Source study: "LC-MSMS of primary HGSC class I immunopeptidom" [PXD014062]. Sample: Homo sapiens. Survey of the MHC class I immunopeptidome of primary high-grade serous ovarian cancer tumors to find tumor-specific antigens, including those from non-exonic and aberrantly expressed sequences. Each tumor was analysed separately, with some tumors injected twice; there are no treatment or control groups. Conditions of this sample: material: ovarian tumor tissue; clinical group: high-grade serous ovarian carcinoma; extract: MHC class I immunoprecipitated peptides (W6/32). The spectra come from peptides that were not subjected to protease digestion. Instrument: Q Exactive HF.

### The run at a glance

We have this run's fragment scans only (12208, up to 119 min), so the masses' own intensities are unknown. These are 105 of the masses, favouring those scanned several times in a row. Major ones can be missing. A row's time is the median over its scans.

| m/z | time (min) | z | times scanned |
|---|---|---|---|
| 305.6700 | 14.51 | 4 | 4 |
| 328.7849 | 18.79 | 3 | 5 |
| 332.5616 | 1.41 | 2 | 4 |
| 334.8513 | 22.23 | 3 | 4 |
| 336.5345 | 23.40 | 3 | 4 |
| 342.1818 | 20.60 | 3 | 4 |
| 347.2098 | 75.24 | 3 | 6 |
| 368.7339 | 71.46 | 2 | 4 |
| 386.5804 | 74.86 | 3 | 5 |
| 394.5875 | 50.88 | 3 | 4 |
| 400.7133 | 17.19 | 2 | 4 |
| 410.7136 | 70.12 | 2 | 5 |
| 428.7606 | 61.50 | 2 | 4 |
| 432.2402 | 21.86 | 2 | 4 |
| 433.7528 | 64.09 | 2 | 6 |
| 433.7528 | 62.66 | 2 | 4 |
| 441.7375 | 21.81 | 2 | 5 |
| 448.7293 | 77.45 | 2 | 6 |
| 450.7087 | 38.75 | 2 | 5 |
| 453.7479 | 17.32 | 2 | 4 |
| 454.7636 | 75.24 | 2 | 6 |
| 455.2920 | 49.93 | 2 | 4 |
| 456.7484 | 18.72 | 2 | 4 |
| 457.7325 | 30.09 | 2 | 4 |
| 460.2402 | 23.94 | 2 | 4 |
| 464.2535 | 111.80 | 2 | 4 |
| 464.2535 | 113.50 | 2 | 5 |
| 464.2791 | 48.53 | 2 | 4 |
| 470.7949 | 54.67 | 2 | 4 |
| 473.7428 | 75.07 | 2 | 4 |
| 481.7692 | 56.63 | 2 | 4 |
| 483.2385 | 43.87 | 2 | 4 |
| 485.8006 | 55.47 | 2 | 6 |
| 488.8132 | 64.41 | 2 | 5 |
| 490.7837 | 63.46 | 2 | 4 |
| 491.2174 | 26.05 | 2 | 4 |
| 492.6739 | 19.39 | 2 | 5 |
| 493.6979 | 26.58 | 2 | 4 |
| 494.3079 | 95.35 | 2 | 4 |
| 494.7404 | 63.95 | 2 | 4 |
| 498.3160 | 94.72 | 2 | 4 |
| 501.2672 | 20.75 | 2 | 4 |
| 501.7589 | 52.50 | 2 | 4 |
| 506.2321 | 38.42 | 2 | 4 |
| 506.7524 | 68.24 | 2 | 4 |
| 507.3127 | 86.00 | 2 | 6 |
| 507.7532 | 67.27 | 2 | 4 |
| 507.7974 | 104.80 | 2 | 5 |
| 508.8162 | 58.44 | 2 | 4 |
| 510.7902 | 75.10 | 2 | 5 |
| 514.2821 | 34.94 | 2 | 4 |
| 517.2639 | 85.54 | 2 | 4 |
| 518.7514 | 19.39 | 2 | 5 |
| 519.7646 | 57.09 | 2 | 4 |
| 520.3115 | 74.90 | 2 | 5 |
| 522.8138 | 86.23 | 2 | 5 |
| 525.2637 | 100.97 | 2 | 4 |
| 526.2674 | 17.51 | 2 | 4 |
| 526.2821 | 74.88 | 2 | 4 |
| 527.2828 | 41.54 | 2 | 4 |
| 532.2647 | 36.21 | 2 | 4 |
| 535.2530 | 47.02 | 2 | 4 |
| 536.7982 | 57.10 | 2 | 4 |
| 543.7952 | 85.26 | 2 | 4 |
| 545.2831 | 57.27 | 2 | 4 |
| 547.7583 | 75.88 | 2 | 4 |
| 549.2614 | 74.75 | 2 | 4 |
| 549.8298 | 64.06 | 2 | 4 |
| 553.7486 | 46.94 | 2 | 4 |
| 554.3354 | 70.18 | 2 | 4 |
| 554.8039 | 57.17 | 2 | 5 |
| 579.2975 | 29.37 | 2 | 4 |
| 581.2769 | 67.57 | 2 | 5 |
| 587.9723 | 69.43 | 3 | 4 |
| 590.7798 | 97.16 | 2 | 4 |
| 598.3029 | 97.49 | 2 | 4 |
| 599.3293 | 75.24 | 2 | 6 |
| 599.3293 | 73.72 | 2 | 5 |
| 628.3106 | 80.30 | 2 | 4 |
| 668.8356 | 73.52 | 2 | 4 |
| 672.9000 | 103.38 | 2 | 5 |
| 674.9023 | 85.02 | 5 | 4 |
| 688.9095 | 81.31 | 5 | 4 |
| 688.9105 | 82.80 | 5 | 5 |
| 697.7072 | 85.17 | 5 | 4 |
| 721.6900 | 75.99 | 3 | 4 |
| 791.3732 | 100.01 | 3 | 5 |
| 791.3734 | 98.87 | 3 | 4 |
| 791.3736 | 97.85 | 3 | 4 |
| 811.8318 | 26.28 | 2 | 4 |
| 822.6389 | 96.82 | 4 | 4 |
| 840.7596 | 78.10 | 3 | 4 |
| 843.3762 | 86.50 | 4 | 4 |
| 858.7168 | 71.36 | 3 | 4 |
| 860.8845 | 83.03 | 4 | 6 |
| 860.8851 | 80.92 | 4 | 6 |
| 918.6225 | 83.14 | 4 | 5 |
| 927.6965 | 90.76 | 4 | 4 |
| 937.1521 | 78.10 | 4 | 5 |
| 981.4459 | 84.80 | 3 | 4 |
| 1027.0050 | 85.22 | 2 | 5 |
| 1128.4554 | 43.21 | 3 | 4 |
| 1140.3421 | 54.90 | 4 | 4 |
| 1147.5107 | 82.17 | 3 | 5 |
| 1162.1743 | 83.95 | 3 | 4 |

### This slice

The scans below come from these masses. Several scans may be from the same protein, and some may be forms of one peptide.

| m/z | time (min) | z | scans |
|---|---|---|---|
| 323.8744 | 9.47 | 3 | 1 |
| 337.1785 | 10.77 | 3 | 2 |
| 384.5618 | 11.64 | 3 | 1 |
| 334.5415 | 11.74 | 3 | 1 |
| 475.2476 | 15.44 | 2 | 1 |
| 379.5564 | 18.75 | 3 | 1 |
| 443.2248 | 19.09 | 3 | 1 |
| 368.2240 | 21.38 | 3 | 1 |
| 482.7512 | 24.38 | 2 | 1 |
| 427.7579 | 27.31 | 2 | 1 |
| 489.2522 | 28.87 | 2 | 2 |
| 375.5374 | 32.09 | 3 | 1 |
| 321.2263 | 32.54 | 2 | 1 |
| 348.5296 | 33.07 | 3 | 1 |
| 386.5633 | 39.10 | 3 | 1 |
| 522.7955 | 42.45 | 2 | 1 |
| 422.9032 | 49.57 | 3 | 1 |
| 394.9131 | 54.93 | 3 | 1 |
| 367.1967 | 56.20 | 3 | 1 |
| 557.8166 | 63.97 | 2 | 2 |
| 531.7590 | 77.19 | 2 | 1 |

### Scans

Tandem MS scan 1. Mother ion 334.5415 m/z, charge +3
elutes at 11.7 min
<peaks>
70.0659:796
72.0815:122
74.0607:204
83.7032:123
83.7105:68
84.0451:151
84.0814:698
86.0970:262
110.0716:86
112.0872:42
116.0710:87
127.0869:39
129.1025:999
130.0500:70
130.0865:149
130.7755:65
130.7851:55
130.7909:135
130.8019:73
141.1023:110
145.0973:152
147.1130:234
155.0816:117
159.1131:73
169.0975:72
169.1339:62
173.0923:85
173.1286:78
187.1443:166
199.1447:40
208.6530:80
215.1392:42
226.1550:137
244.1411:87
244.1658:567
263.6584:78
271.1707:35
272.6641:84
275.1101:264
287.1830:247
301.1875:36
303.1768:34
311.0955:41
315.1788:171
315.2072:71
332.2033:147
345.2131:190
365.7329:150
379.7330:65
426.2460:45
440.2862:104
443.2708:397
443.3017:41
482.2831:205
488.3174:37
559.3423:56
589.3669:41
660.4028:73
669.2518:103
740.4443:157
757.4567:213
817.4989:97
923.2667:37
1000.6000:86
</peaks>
Assignment: RSAKTLTPK (firm, 99%)
From: Dihydroxyacetone phosphate acyltransferase (GNPAT, O15228)
Annotated peaks:
* 147.11 = y1
* 74.06 = y1²⁺
* 244.17 = y2
* 345.21 = y3
* 559.34 = y5
* 244.14 = b2
* 315.18 = b3
* 443.27 = b4
* 272.66 = b5²⁺
* 379.73 = b7²⁺
* 129.10 = y1-H2O
* 130.09 = y1-NH3
* 226.16 = y2-H2O
* 440.29 = y4-H2O
* 271.17 = y5-H2O²⁺
* 426.25 = b4-NH3
* 263.66 = b5-H2O²⁺
* 740.44 = b7-H2O
* 287.18 = a3
* 187.14 = int. TL-CO
* 215.14 = int. TL
* 301.19 = int. AKT
* 70.07 = imm(P)
* 84.08 = imm(K-NH3)
* 86.10 = imm(L/I)
* 112.09 = imm(R-NH3)

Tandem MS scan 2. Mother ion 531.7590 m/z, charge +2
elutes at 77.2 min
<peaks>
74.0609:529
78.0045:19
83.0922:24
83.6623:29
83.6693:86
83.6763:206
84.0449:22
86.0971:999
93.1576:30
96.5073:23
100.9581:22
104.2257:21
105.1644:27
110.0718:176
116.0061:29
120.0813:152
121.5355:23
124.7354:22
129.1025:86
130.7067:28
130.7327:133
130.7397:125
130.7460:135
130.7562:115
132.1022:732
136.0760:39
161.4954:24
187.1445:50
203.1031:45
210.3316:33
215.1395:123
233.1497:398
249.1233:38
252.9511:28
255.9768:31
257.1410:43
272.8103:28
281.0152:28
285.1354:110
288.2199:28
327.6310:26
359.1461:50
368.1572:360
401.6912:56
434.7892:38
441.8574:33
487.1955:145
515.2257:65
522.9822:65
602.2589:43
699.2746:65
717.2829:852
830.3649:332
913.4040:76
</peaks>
Assignment: TEHFSDLTL (firm, 99%)
From: Zinc finger CCHC domain-containing protein 24 (ZCCHC24, Q8N2G6)
Annotated peaks:
* 132.10 = y1
* 233.15 = y2
* 368.16 = b3
* 515.23 = b4
* 602.26 = b5
* 717.28 = b6
* 359.15 = b6²⁺
* 830.36 = b7
* 215.14 = y2-H2O
* 699.27 = b6-H2O
* 913.40 = b8-H2O
* 74.06 = a1
* 203.10 = a2
* 257.14 = int. HF-CO
* 285.14 = int. HF
* 487.20 = int. HFSD
* 84.04 = imm(E-H2O)
* 86.10 = imm(L/I)
* 110.07 = imm(H)
* 120.08 = imm(F)

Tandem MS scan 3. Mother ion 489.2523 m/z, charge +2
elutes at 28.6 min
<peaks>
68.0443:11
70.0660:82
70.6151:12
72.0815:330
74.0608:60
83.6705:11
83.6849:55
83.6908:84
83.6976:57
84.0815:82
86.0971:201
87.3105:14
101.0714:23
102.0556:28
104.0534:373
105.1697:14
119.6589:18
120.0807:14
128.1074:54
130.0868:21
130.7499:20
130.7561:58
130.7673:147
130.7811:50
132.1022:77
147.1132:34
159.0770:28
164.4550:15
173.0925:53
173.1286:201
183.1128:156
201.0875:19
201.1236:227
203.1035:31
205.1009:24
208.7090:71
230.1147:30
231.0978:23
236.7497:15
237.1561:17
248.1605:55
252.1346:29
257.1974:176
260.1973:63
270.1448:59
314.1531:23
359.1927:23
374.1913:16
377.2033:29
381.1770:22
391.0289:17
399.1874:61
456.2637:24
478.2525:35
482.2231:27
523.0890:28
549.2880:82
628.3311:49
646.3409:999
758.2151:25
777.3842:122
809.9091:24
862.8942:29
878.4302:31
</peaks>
Assignment: VTMPATETK (firm, 99%)
From: Melanoma-associated antigen D2 (MAGED2, Q9UNF1)
Annotated peaks:
* 147.11 = y1
* 248.16 = y2
* 377.20 = y3
* 478.25 = y4
* 549.29 = y5
* 646.34 = y6
* 777.38 = y7
* 878.43 = y8
* 201.12 = b2
* 130.09 = y1-NH3
* 359.19 = y3-H2O
* 628.33 = y6-H2O
* 183.11 = b2-H2O
* 314.15 = b3-H2O
* 173.13 = a2
* 173.09 = int. AT
* 203.10 = int. TE-CO
* 231.10 = int. TE
* 252.13 = int. PAT-H2O
* 270.14 = int. PAT
* 399.19 = int. PATE
* 70.07 = imm(P)
* 72.08 = imm(V)
* 74.06 = imm(T)
* 84.08 = imm(K-NH3)
* 102.06 = imm(E)
* 104.05 = imm(M)

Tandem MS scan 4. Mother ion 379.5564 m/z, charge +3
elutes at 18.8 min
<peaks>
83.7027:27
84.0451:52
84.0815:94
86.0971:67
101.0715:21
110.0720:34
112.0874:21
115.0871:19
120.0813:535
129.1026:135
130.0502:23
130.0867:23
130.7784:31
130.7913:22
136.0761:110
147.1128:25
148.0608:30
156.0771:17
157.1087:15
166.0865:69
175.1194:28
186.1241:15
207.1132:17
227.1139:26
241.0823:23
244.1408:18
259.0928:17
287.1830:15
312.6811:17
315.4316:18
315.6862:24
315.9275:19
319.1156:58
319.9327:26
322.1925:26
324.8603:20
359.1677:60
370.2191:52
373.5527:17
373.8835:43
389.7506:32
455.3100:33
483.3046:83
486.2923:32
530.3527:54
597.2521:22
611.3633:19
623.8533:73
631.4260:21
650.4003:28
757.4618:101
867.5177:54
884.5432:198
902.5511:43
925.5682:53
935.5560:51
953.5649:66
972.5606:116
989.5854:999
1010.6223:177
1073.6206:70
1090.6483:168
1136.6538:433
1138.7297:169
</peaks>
Assignment: SRDKLRKSF (firm, 99%)
From: Caveolae-associated protein 1 (CAVIN1, Q6NZI2)
Annotated peaks:
* 166.09 = y1
* 650.40 = y5
* 389.75 = y6²⁺
* 244.14 = b2
* 359.17 = b3
* 884.54 = b7
* 486.29 = b8²⁺
* 227.11 = b2-NH3
* 867.52 = b7-NH3
* 953.56 = b8-H2O
* 373.55 = prec-H2O³⁺
* 373.88 = prec-NH3³⁺
* 1136.65 = prec
* 84.08 = imm(K-NH3)
* 86.10 = imm(L/I)
* 112.09 = imm(R-NH3)
* 120.08 = imm(F)

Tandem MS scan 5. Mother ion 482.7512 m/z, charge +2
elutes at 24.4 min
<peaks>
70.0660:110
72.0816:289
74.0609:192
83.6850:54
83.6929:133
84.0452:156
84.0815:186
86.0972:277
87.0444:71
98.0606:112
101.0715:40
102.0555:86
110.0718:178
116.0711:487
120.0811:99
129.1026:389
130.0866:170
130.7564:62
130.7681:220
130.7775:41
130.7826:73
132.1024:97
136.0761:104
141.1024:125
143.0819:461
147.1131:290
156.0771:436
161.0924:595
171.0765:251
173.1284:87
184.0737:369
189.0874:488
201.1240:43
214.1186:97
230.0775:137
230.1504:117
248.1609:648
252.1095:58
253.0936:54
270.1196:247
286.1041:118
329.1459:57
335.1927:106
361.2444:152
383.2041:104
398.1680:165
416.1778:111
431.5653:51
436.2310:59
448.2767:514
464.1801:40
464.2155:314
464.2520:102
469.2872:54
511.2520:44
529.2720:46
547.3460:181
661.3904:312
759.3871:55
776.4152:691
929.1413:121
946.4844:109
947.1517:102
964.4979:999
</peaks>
Assignment: STDNVSITK (firm, 99%)
From: Zinc finger C3H1 domain-containing protein (ZFC3H1, O60293)
Annotated peaks:
* 147.11 = y1
* 248.16 = y2
* 361.24 = y3
* 448.28 = y4
* 547.35 = y5
* 661.39 = y6
* 776.42 = y7
* 189.09 = b2
* 129.10 = y1-H2O
* 130.09 = y1-NH3
* 230.15 = y2-H2O
* 759.39 = y7-NH3
* 171.08 = b2-H2O
* 286.10 = b3-H2O
* 161.09 = a2
* 964.50 = prec
* 173.13 = int. SI-CO
* 201.12 = int. SI
* 214.12 = int. NV
* 230.08 = int. DN
* 329.15 = int. DNV
* 416.18 = int. DNVS
* 72.08 = imm(V)
* 74.06 = imm(T)
* 84.08 = imm(K-NH3)
* 86.10 = imm(L/I)

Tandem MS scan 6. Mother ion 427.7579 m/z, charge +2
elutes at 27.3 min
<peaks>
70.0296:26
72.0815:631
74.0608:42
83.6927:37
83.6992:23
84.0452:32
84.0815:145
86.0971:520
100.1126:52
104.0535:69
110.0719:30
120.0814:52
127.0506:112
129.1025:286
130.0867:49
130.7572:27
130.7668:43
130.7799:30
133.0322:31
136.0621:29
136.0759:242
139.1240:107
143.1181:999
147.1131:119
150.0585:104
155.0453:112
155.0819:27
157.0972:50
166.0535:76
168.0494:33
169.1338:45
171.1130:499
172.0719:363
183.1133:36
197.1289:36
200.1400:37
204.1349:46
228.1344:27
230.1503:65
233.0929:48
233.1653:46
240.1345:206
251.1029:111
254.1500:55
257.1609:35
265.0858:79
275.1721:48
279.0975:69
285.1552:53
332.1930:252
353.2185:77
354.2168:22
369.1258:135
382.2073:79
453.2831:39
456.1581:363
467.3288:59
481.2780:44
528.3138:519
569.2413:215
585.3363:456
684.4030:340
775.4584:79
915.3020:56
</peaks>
Assignment: AVVGPVGAGK (firm, 99%)
From: ATP-binding cassette sub-family C member 4 (ABCC4, O15439) (or a close relative)
Annotated peaks:
* 147.11 = y1
* 204.13 = y2
* 275.17 = y3
* 332.19 = y4
* 528.31 = y6
* 585.34 = y7
* 684.40 = y8
* 171.11 = b2
* 129.10 = y1-H2O
* 130.09 = y1-NH3
* 257.16 = y3-H2O
* 143.12 = a2
* 155.08 = int. GP
* 157.10 = int. VG
* 169.13 = int. PV-CO
* 197.13 = int. PV
* 228.13 = int. VGA
* 254.15 = int. VGP
* 285.16 = int. VGAG
* 353.22 = int. VVGP
* 382.21 = int. PVGAG
* 72.08 = imm(V)
* 84.08 = imm(K-NH3)

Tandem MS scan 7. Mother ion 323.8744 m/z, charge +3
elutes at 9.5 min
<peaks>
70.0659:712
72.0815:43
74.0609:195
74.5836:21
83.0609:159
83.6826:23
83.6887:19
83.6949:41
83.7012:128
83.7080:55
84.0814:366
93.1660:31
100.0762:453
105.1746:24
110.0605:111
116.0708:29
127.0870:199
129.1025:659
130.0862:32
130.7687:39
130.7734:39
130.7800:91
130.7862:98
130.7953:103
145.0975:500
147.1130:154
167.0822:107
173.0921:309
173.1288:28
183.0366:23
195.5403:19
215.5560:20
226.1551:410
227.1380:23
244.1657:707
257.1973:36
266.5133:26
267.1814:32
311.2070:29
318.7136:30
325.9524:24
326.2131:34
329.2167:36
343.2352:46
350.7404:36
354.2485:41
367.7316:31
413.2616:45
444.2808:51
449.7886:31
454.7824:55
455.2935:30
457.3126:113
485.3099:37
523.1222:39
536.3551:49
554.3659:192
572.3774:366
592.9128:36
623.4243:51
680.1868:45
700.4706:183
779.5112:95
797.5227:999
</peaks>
Assignment: ATPKKTVPK (firm, 99%)
From: Nucleolar and coiled-body phosphoprotein 1 (NOLC1, Q14978)
Annotated peaks:
* 147.11 = y1
* 74.06 = y1²⁺
* 244.17 = y2
* 343.24 = y3
* 444.28 = y4
* 572.38 = y5
* 700.47 = y6
* 350.74 = y6²⁺
* 797.52 = y7
* 266.51 = y7³⁺
* 449.79 = y8²⁺
* 173.09 = b2
* 129.10 = y1-H2O
* 130.09 = y1-NH3
* 226.16 = y2-H2O
* 227.14 = y2-NH3
* 326.21 = y3-NH3
* 554.37 = y5-H2O
* 779.51 = y7-H2O
* 145.10 = a2
* 485.31 = prec²⁺
* 257.20 = int. KK
* 311.21 = int. KTV-H2O
* 329.22 = int. KTV
* 354.25 = int. PKK
* 457.31 = int. KKTV
* 70.07 = imm(P)
* 72.08 = imm(V)
* 84.08 = imm(K-NH3)

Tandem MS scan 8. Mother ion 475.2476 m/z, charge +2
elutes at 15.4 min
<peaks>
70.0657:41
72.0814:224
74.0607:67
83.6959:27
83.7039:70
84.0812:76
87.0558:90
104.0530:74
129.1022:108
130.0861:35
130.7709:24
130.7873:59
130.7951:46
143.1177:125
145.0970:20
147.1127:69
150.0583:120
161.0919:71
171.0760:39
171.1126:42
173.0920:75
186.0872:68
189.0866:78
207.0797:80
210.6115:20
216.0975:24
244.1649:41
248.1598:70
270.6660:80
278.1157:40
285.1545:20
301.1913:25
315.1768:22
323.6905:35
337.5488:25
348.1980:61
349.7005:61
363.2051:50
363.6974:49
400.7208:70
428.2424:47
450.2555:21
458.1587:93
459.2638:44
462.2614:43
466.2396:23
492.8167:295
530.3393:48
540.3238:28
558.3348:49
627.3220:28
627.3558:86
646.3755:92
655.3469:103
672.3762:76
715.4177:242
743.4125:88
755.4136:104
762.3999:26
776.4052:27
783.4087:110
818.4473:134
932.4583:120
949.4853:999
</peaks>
Assignment: SRSKVNAGM (firm, 99%)
From: Zinc finger MYM-type protein 2 (ZMYM2, Q9UBW7)
Annotated peaks:
* 150.06 = y1
* 207.08 = y2
* 278.12 = y3
* 459.26 = b4
* 558.33 = b5
* 672.38 = b6
* 743.41 = b7
* 400.72 = b8²⁺
* 540.32 = b5-H2O
* 270.67 = b5-H2O²⁺
* 655.35 = b6-NH3
* 363.21 = b7-H2O²⁺
* 363.70 = b7-NH3²⁺
* 783.41 = b8-NH3
* 530.34 = a5
* 715.42 = a7
* 466.24 = prec-H2O²⁺
* 949.49 = prec
* 285.15 = int. VNA
* 72.08 = imm(V)
* 84.08 = imm(K-NH3)
* 87.06 = imm(N)
* 104.05 = imm(M)

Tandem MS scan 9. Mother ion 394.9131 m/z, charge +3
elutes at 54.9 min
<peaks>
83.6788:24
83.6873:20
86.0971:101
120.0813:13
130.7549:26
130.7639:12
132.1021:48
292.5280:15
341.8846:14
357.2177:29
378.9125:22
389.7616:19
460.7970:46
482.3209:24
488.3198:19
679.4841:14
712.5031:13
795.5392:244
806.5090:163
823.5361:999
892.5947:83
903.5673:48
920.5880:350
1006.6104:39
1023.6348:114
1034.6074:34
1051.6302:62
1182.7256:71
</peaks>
Assignment: RRRILQPML (good, 90%)
From: Homeobox protein PKNOX1 (PKNOX1, P55347) (or a close relative)
Annotated peaks:
* 132.10 = y1
* 823.54 = b6
* 920.59 = b7
* 460.80 = b7²⁺
* 1051.63 = b8
* 806.51 = b6-NH3
* 903.57 = b7-NH3
* 1034.61 = b8-NH3
* 795.54 = a6
* 892.59 = a7
* 1023.63 = a8
* 1182.73 = prec
* 86.10 = imm(L/I)

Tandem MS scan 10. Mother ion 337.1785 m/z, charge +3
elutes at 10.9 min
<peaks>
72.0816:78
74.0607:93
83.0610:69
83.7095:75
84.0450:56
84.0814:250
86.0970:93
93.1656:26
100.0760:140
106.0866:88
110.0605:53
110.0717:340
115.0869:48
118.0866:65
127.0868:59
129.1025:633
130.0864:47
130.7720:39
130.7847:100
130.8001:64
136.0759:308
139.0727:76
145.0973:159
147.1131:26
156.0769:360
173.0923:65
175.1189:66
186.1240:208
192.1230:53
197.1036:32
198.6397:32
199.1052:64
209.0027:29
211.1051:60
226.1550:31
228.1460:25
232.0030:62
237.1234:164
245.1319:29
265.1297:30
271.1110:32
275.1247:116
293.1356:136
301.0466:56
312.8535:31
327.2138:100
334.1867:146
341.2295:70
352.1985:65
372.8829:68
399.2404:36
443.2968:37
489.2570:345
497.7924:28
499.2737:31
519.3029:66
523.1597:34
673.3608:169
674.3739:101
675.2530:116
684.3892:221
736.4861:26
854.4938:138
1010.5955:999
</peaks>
Assignment: ATYGKPVHH (firm, 99%)
From: Large ribosomal subunit protein eL15 (RPL15, P61313)
Annotated peaks:
* 156.08 = y1
* 293.14 = y2
* 489.26 = y4
* 245.13 = y4²⁺
* 674.37 = y6
* 173.09 = b2
* 275.12 = y2-H2O
* 145.10 = a2
* 334.19 = int. PVH
* 72.08 = imm(V)
* 74.06 = imm(T)
* 84.08 = imm(K-NH3)
* 110.07 = imm(H)
* 136.08 = imm(Y)

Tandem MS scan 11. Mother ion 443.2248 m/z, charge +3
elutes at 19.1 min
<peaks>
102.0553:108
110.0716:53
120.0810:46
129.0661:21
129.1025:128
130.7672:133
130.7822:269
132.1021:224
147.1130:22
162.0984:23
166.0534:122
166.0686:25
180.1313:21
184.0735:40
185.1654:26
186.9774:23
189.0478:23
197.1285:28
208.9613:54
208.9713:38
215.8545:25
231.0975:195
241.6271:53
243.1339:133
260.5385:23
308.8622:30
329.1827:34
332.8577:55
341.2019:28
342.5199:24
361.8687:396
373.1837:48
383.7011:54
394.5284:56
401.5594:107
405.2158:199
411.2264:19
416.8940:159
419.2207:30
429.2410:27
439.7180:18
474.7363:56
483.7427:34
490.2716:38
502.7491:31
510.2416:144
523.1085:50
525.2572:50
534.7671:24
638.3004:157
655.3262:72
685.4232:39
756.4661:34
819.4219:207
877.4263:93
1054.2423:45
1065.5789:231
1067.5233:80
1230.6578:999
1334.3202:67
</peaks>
Assignment: RESHQKATEEL (firm, 99%)
From: Interferon-induced GTP-binding protein Mx2 (MX2, P20592)
Annotated peaks:
* 132.10 = y1
* 373.18 = b3
* 510.24 = b4
* 638.30 = b5
* 383.70 = b6²⁺
* 419.22 = b7²⁺
* 1067.52 = b9
* 243.13 = y2-H2O
* 819.42 = b7-H2O
* 525.26 = b9-H2O²⁺
* 102.06 = imm(E)
* 110.07 = imm(H)

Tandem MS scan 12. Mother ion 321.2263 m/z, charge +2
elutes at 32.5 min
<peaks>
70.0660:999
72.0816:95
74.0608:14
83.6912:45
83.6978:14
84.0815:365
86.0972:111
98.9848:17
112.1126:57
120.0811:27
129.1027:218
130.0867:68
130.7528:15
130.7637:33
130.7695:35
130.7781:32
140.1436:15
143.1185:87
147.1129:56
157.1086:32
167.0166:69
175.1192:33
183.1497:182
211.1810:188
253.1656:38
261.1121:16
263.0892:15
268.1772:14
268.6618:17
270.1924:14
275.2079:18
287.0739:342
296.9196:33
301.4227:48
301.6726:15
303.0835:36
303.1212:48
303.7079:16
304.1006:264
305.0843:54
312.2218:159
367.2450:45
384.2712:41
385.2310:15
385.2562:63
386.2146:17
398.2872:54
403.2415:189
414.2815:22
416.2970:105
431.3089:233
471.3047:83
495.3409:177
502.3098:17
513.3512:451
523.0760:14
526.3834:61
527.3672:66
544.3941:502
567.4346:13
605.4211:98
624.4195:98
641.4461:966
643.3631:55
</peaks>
Assignment: no peptide assigned

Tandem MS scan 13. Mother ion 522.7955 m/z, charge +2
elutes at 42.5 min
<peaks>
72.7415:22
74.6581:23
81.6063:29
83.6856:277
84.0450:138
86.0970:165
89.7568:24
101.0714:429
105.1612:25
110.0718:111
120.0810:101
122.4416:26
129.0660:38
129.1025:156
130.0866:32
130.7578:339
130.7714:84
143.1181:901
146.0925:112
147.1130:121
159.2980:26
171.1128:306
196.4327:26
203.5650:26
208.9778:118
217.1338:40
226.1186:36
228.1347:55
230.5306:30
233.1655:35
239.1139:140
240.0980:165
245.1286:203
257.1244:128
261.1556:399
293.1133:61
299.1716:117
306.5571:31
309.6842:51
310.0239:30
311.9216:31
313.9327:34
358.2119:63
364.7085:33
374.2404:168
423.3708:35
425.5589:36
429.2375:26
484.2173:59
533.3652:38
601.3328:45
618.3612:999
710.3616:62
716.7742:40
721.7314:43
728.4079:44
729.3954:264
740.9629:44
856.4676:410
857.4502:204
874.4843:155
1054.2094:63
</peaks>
Assignment: AVQQPFINK (firm, 99%)
From: Myocardin-related transcription factor B (MRTFB, Q9ULH7)
Annotated peaks:
* 147.11 = y1
* 261.16 = y2
* 374.24 = y3
* 618.36 = y5
* 309.68 = y5²⁺
* 874.48 = y7
* 171.11 = b2
* 299.17 = b3
* 129.10 = y1-H2O
* 130.09 = y1-NH3
* 601.33 = y5-NH3
* 729.40 = y6-NH3
* 857.45 = y7-NH3
* 143.12 = a2
* 217.13 = int. PF-CO
* 226.12 = int. QP
* 228.13 = int. VQ
* 245.13 = int. PF
* 257.12 = int. QQ
* 358.21 = int. PFI
* 84.05 = imm(Q-NH3)
* 86.10 = imm(L/I)
* 101.07 = imm(Q)
* 120.08 = imm(F)

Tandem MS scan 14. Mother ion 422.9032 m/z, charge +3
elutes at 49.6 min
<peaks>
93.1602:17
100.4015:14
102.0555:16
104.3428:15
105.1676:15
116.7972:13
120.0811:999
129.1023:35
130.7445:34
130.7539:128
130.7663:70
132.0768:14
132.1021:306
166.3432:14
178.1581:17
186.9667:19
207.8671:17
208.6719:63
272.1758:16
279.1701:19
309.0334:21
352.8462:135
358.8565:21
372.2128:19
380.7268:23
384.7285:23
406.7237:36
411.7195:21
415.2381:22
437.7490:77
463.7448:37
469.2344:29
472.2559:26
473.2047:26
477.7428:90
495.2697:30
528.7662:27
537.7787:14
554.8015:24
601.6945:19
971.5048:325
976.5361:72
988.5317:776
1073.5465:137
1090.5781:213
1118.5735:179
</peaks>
Assignment: KRFKEANNFL (good, 90%)
From: Large ribosomal subunit protein uL30 (RPL7, P18124)
Annotated peaks:
* 132.10 = y1
* 279.17 = y2
* 380.73 = b6²⁺
* 437.75 = b7²⁺
* 988.53 = b8
* 272.18 = b4-NH3²⁺
* 372.21 = b6-NH3²⁺
* 971.50 = b8-NH3
* 1118.57 = b9-NH3
* 102.06 = imm(E)
* 120.08 = imm(F)

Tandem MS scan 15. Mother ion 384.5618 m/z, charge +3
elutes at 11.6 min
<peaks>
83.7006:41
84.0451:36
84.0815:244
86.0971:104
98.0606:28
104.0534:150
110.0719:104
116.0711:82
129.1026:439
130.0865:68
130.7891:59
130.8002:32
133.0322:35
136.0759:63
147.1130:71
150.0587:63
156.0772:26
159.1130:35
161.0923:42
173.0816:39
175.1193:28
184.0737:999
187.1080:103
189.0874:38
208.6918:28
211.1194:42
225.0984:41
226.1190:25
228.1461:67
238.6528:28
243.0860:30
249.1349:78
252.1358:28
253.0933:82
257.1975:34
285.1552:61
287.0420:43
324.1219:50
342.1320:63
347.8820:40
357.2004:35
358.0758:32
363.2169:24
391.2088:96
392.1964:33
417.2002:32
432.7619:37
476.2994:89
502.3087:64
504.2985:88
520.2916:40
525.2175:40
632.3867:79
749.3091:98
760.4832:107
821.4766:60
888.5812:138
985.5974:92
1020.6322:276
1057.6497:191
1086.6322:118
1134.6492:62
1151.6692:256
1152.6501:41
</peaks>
Assignment: ARYLKKKNM (firm, 99%)
From: Large ribosomal subunit protein bL20m (MRPL20, Q9BYC9)
Annotated peaks:
* 150.06 = y1
* 392.20 = y3
* 520.29 = y4
* 228.15 = b2
* 391.21 = b3
* 504.30 = b4
* 632.39 = b5
* 760.48 = b6
* 888.58 = b7
* 252.14 = y4-NH3²⁺
* 211.12 = b2-NH3
* 985.60 = b8-NH3
* 363.22 = a3
* 476.30 = a4
* 1151.67 = prec
* 84.08 = imm(K-NH3)
* 86.10 = imm(L/I)
* 104.05 = imm(M)
* 136.08 = imm(Y)

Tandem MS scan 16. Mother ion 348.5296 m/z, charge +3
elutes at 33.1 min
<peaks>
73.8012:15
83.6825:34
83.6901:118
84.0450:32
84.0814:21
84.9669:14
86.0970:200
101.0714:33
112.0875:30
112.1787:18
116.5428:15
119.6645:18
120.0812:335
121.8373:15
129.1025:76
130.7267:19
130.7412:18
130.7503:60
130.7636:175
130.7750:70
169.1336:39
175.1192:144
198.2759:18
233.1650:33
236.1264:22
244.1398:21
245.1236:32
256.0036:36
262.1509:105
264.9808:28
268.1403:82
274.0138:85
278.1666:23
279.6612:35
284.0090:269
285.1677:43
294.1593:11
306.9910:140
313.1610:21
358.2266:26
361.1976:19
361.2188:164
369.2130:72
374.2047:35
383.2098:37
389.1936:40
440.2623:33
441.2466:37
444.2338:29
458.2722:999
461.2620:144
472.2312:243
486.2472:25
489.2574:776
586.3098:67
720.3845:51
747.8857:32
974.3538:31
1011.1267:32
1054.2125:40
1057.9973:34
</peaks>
Assignment: QRFGPPVSR (firm, 99%)
From: EKC/KEOPS complex subunit LAGE3 (LAGE3, Q14657)
Annotated peaks:
* 175.12 = y1
* 262.15 = y2
* 361.22 = y3
* 458.27 = y4
* 278.17 = y5²⁺
* 285.17 = b2
* 489.26 = b4
* 586.31 = b5
* 244.14 = y2-H2O
* 245.12 = y2-NH3
* 440.26 = y4-H2O
* 441.25 = y4-NH3
* 268.14 = b2-NH3
* 472.23 = b4-NH3
* 236.13 = b4-H2O²⁺
* 383.21 = b7-NH3²⁺
* 101.07 = a1
* 461.26 = a4
* 361.20 = int. RFG
* 84.05 = imm(Q-NH3)
* 112.09 = imm(R-NH3)
* 120.08 = imm(F)

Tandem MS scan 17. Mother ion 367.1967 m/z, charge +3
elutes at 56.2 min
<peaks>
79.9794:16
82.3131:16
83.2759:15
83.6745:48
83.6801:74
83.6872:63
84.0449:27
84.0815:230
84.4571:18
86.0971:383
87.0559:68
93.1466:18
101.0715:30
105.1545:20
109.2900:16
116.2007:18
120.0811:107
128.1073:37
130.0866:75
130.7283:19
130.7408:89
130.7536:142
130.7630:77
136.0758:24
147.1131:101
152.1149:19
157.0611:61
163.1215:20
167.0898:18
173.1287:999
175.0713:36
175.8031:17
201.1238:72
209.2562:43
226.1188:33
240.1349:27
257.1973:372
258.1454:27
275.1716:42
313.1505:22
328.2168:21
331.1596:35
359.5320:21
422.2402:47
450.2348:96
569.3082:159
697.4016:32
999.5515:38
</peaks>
Assignment: SISDKFFQK (firm, 99%)
From: Hephaestin (HEPH, Q9BQS7)
Annotated peaks:
* 147.11 = y1
* 275.17 = y2
* 422.24 = y3
* 569.31 = y4
* 697.40 = y5
* 450.23 = y7²⁺
* 201.12 = b2
* 130.09 = y1-NH3
* 258.15 = y2-NH3
* 331.16 = b6-NH3²⁺
* 173.13 = a2
* 84.04 = imm(Q-NH3)
* 84.08 = imm(K-NH3)
* 86.10 = imm(L/I)
* 101.07 = imm(Q)
* 120.08 = imm(F)

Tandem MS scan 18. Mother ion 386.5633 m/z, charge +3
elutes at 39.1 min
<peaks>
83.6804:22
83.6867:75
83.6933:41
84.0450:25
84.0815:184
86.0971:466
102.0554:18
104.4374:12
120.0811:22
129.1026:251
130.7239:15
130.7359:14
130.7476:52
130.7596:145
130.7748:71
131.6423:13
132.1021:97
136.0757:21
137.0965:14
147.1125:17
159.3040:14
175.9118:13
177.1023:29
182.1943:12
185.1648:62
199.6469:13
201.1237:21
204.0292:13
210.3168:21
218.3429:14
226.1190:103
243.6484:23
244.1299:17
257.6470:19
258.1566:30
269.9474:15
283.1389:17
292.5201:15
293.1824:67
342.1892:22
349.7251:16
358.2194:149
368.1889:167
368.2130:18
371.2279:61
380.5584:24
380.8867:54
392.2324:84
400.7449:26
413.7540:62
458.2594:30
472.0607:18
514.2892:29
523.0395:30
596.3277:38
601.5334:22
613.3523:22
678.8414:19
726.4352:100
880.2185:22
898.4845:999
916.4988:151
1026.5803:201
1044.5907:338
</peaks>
Assignment: RRSNVLGDKL (firm, 99%)
From: Myeloid leukemia factor 1 (MLF1, P58340)
Annotated peaks:
* 132.10 = y1
* 514.29 = b4
* 257.65 = b4²⁺
* 613.35 = b5
* 726.44 = b6
* 392.23 = b7²⁺
* 898.48 = b8
* 1026.58 = b9
* 596.33 = b5-NH3
* 380.56 = prec-H2O³⁺
* 380.89 = prec-NH3³⁺
* 244.13 = int. DK
* 84.08 = imm(K-NH3)
* 86.10 = imm(L/I)

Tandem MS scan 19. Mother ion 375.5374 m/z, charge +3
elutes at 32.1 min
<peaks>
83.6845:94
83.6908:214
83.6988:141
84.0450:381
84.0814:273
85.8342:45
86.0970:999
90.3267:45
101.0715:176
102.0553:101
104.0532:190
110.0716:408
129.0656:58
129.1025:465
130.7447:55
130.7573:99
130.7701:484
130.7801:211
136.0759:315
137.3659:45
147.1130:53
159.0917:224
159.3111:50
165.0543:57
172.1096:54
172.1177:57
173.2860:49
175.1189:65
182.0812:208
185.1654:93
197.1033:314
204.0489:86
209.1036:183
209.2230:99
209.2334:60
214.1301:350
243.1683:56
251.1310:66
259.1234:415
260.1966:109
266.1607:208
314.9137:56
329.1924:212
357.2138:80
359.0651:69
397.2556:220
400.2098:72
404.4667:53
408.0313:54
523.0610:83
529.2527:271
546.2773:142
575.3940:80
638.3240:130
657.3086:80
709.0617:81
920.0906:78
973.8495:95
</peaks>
Assignment: GRWEQAHKL (firm, 99%)
From: Intraflagellar transport protein 172 homolog (IFT172, Q9UG01)
Annotated peaks:
* 260.20 = y2
* 397.26 = y3
* 214.13 = b2
* 400.21 = b3
* 529.25 = b4
* 657.31 = b5
* 243.17 = y2-NH3
* 197.10 = b2-NH3
* 84.05 = imm(E-H2O)
* 84.08 = imm(K-NH3)
* 86.10 = imm(L/I)
* 101.07 = imm(Q)
* 102.06 = imm(E)
* 110.07 = imm(H)
* 159.09 = imm(W)

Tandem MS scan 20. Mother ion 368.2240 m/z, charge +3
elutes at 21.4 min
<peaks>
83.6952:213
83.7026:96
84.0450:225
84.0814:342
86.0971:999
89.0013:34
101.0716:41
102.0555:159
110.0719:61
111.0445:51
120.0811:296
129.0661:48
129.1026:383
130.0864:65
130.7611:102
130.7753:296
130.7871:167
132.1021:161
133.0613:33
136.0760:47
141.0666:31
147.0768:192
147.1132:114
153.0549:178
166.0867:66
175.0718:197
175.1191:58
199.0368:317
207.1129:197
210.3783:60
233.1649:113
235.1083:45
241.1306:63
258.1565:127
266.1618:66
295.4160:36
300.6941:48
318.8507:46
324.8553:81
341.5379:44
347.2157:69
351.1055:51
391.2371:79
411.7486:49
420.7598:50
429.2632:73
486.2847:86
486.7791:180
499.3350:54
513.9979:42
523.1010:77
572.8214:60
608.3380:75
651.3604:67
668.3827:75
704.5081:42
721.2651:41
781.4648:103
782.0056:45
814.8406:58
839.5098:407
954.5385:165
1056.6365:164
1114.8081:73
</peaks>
Assignment: TRLKTKENL (firm, 99%)
From: Caveolae-associated protein 1 (CAVIN1, Q6NZI2)
Annotated peaks:
* 132.10 = y1
* 258.16 = b2
* 499.34 = b4
* 300.69 = b5²⁺
* 429.26 = b7²⁺
* 486.28 = b8²⁺
* 241.13 = b2-NH3
* 839.51 = b7-H2O
* 954.54 = b8-NH3
* 84.05 = imm(E-H2O)
* 84.08 = imm(K-NH3)
* 86.10 = imm(L/I)
* 102.06 = imm(E)

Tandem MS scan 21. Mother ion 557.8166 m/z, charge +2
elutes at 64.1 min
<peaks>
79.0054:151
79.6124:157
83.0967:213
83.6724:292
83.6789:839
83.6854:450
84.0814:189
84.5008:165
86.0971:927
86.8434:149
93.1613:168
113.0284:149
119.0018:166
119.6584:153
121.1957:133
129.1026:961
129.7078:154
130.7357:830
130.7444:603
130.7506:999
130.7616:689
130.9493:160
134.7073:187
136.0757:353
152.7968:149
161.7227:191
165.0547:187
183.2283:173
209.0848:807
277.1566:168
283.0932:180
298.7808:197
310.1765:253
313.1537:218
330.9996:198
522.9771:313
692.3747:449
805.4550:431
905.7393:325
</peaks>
Assignment: KTPEVHLKY (good, 90%)
From: Intraflagellar transport protein 172 homolog (IFT172, Q9UG01)
Annotated peaks:
* 310.18 = y2
* 692.37 = b6
* 805.46 = b7
* 84.08 = imm(K-NH3)
* 86.10 = imm(L/I)
* 136.08 = imm(Y)

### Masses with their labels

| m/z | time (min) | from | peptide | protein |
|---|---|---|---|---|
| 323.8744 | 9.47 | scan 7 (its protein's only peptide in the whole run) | ATPKKTVPK | NOLC1 (rests on one peptide) |
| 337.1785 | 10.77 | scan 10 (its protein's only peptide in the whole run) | ATYGKPVHH | RPL15 (rests on one peptide) |
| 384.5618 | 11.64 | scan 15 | ARYLKKKNM | MRPL20 |
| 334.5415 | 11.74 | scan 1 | RSAKTLTPK | GNPAT |
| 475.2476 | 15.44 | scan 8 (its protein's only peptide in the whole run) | SRSKVNAGM | ZMYM2 (rests on one peptide) |
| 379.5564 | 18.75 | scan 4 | SRDKLRKSF | CAVIN1 |
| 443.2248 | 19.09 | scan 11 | RESHQKATEEL | MX2 |
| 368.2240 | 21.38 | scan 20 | TRLKTKENL | CAVIN1 |
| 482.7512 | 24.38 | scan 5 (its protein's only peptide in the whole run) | STDNVSITK | ZFC3H1 (rests on one peptide) |
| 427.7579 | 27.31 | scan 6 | AVVGPVGAGK | ABCC4 (or a close relative) |
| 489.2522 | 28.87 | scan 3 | VTMPATETK | MAGED2 |
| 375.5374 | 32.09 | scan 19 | GRWEQAHKL | IFT172 |
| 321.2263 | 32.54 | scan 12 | unlabelled | - |
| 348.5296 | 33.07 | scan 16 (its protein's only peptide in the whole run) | QRFGPPVSR | LAGE3 (rests on one peptide) |
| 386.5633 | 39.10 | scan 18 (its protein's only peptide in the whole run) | RRSNVLGDKL | MLF1 (rests on one peptide) |
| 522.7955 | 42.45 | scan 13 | AVQQPFINK | MRTFB |
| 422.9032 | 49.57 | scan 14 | KRFKEANNFL | RPL7 |
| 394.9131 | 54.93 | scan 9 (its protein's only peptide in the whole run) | RRRILQPML | PKNOX1 (or a close relative) (rests on one peptide) |
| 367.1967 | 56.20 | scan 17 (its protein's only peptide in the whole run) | SISDKFFQK | HEPH (rests on one peptide) |
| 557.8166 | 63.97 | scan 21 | KTPEVHLKY | IFT172 |
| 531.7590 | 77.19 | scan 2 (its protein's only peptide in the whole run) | TEHFSDLTL | ZCCHC24 (rests on one peptide) |

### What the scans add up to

- Scans 4 and 20: 2 peptides of Caveolae-associated protein 1 (CAVIN1, Q6NZI2). These scans cover residues 255-263 and 293-301 of its 390 residues.
- Scans 19 and 21: 2 peptides of Intraflagellar transport protein 172 homolog (IFT172, Q9UG01). These scans cover residues 952-960 and 1140-1148 of its 1749 residues.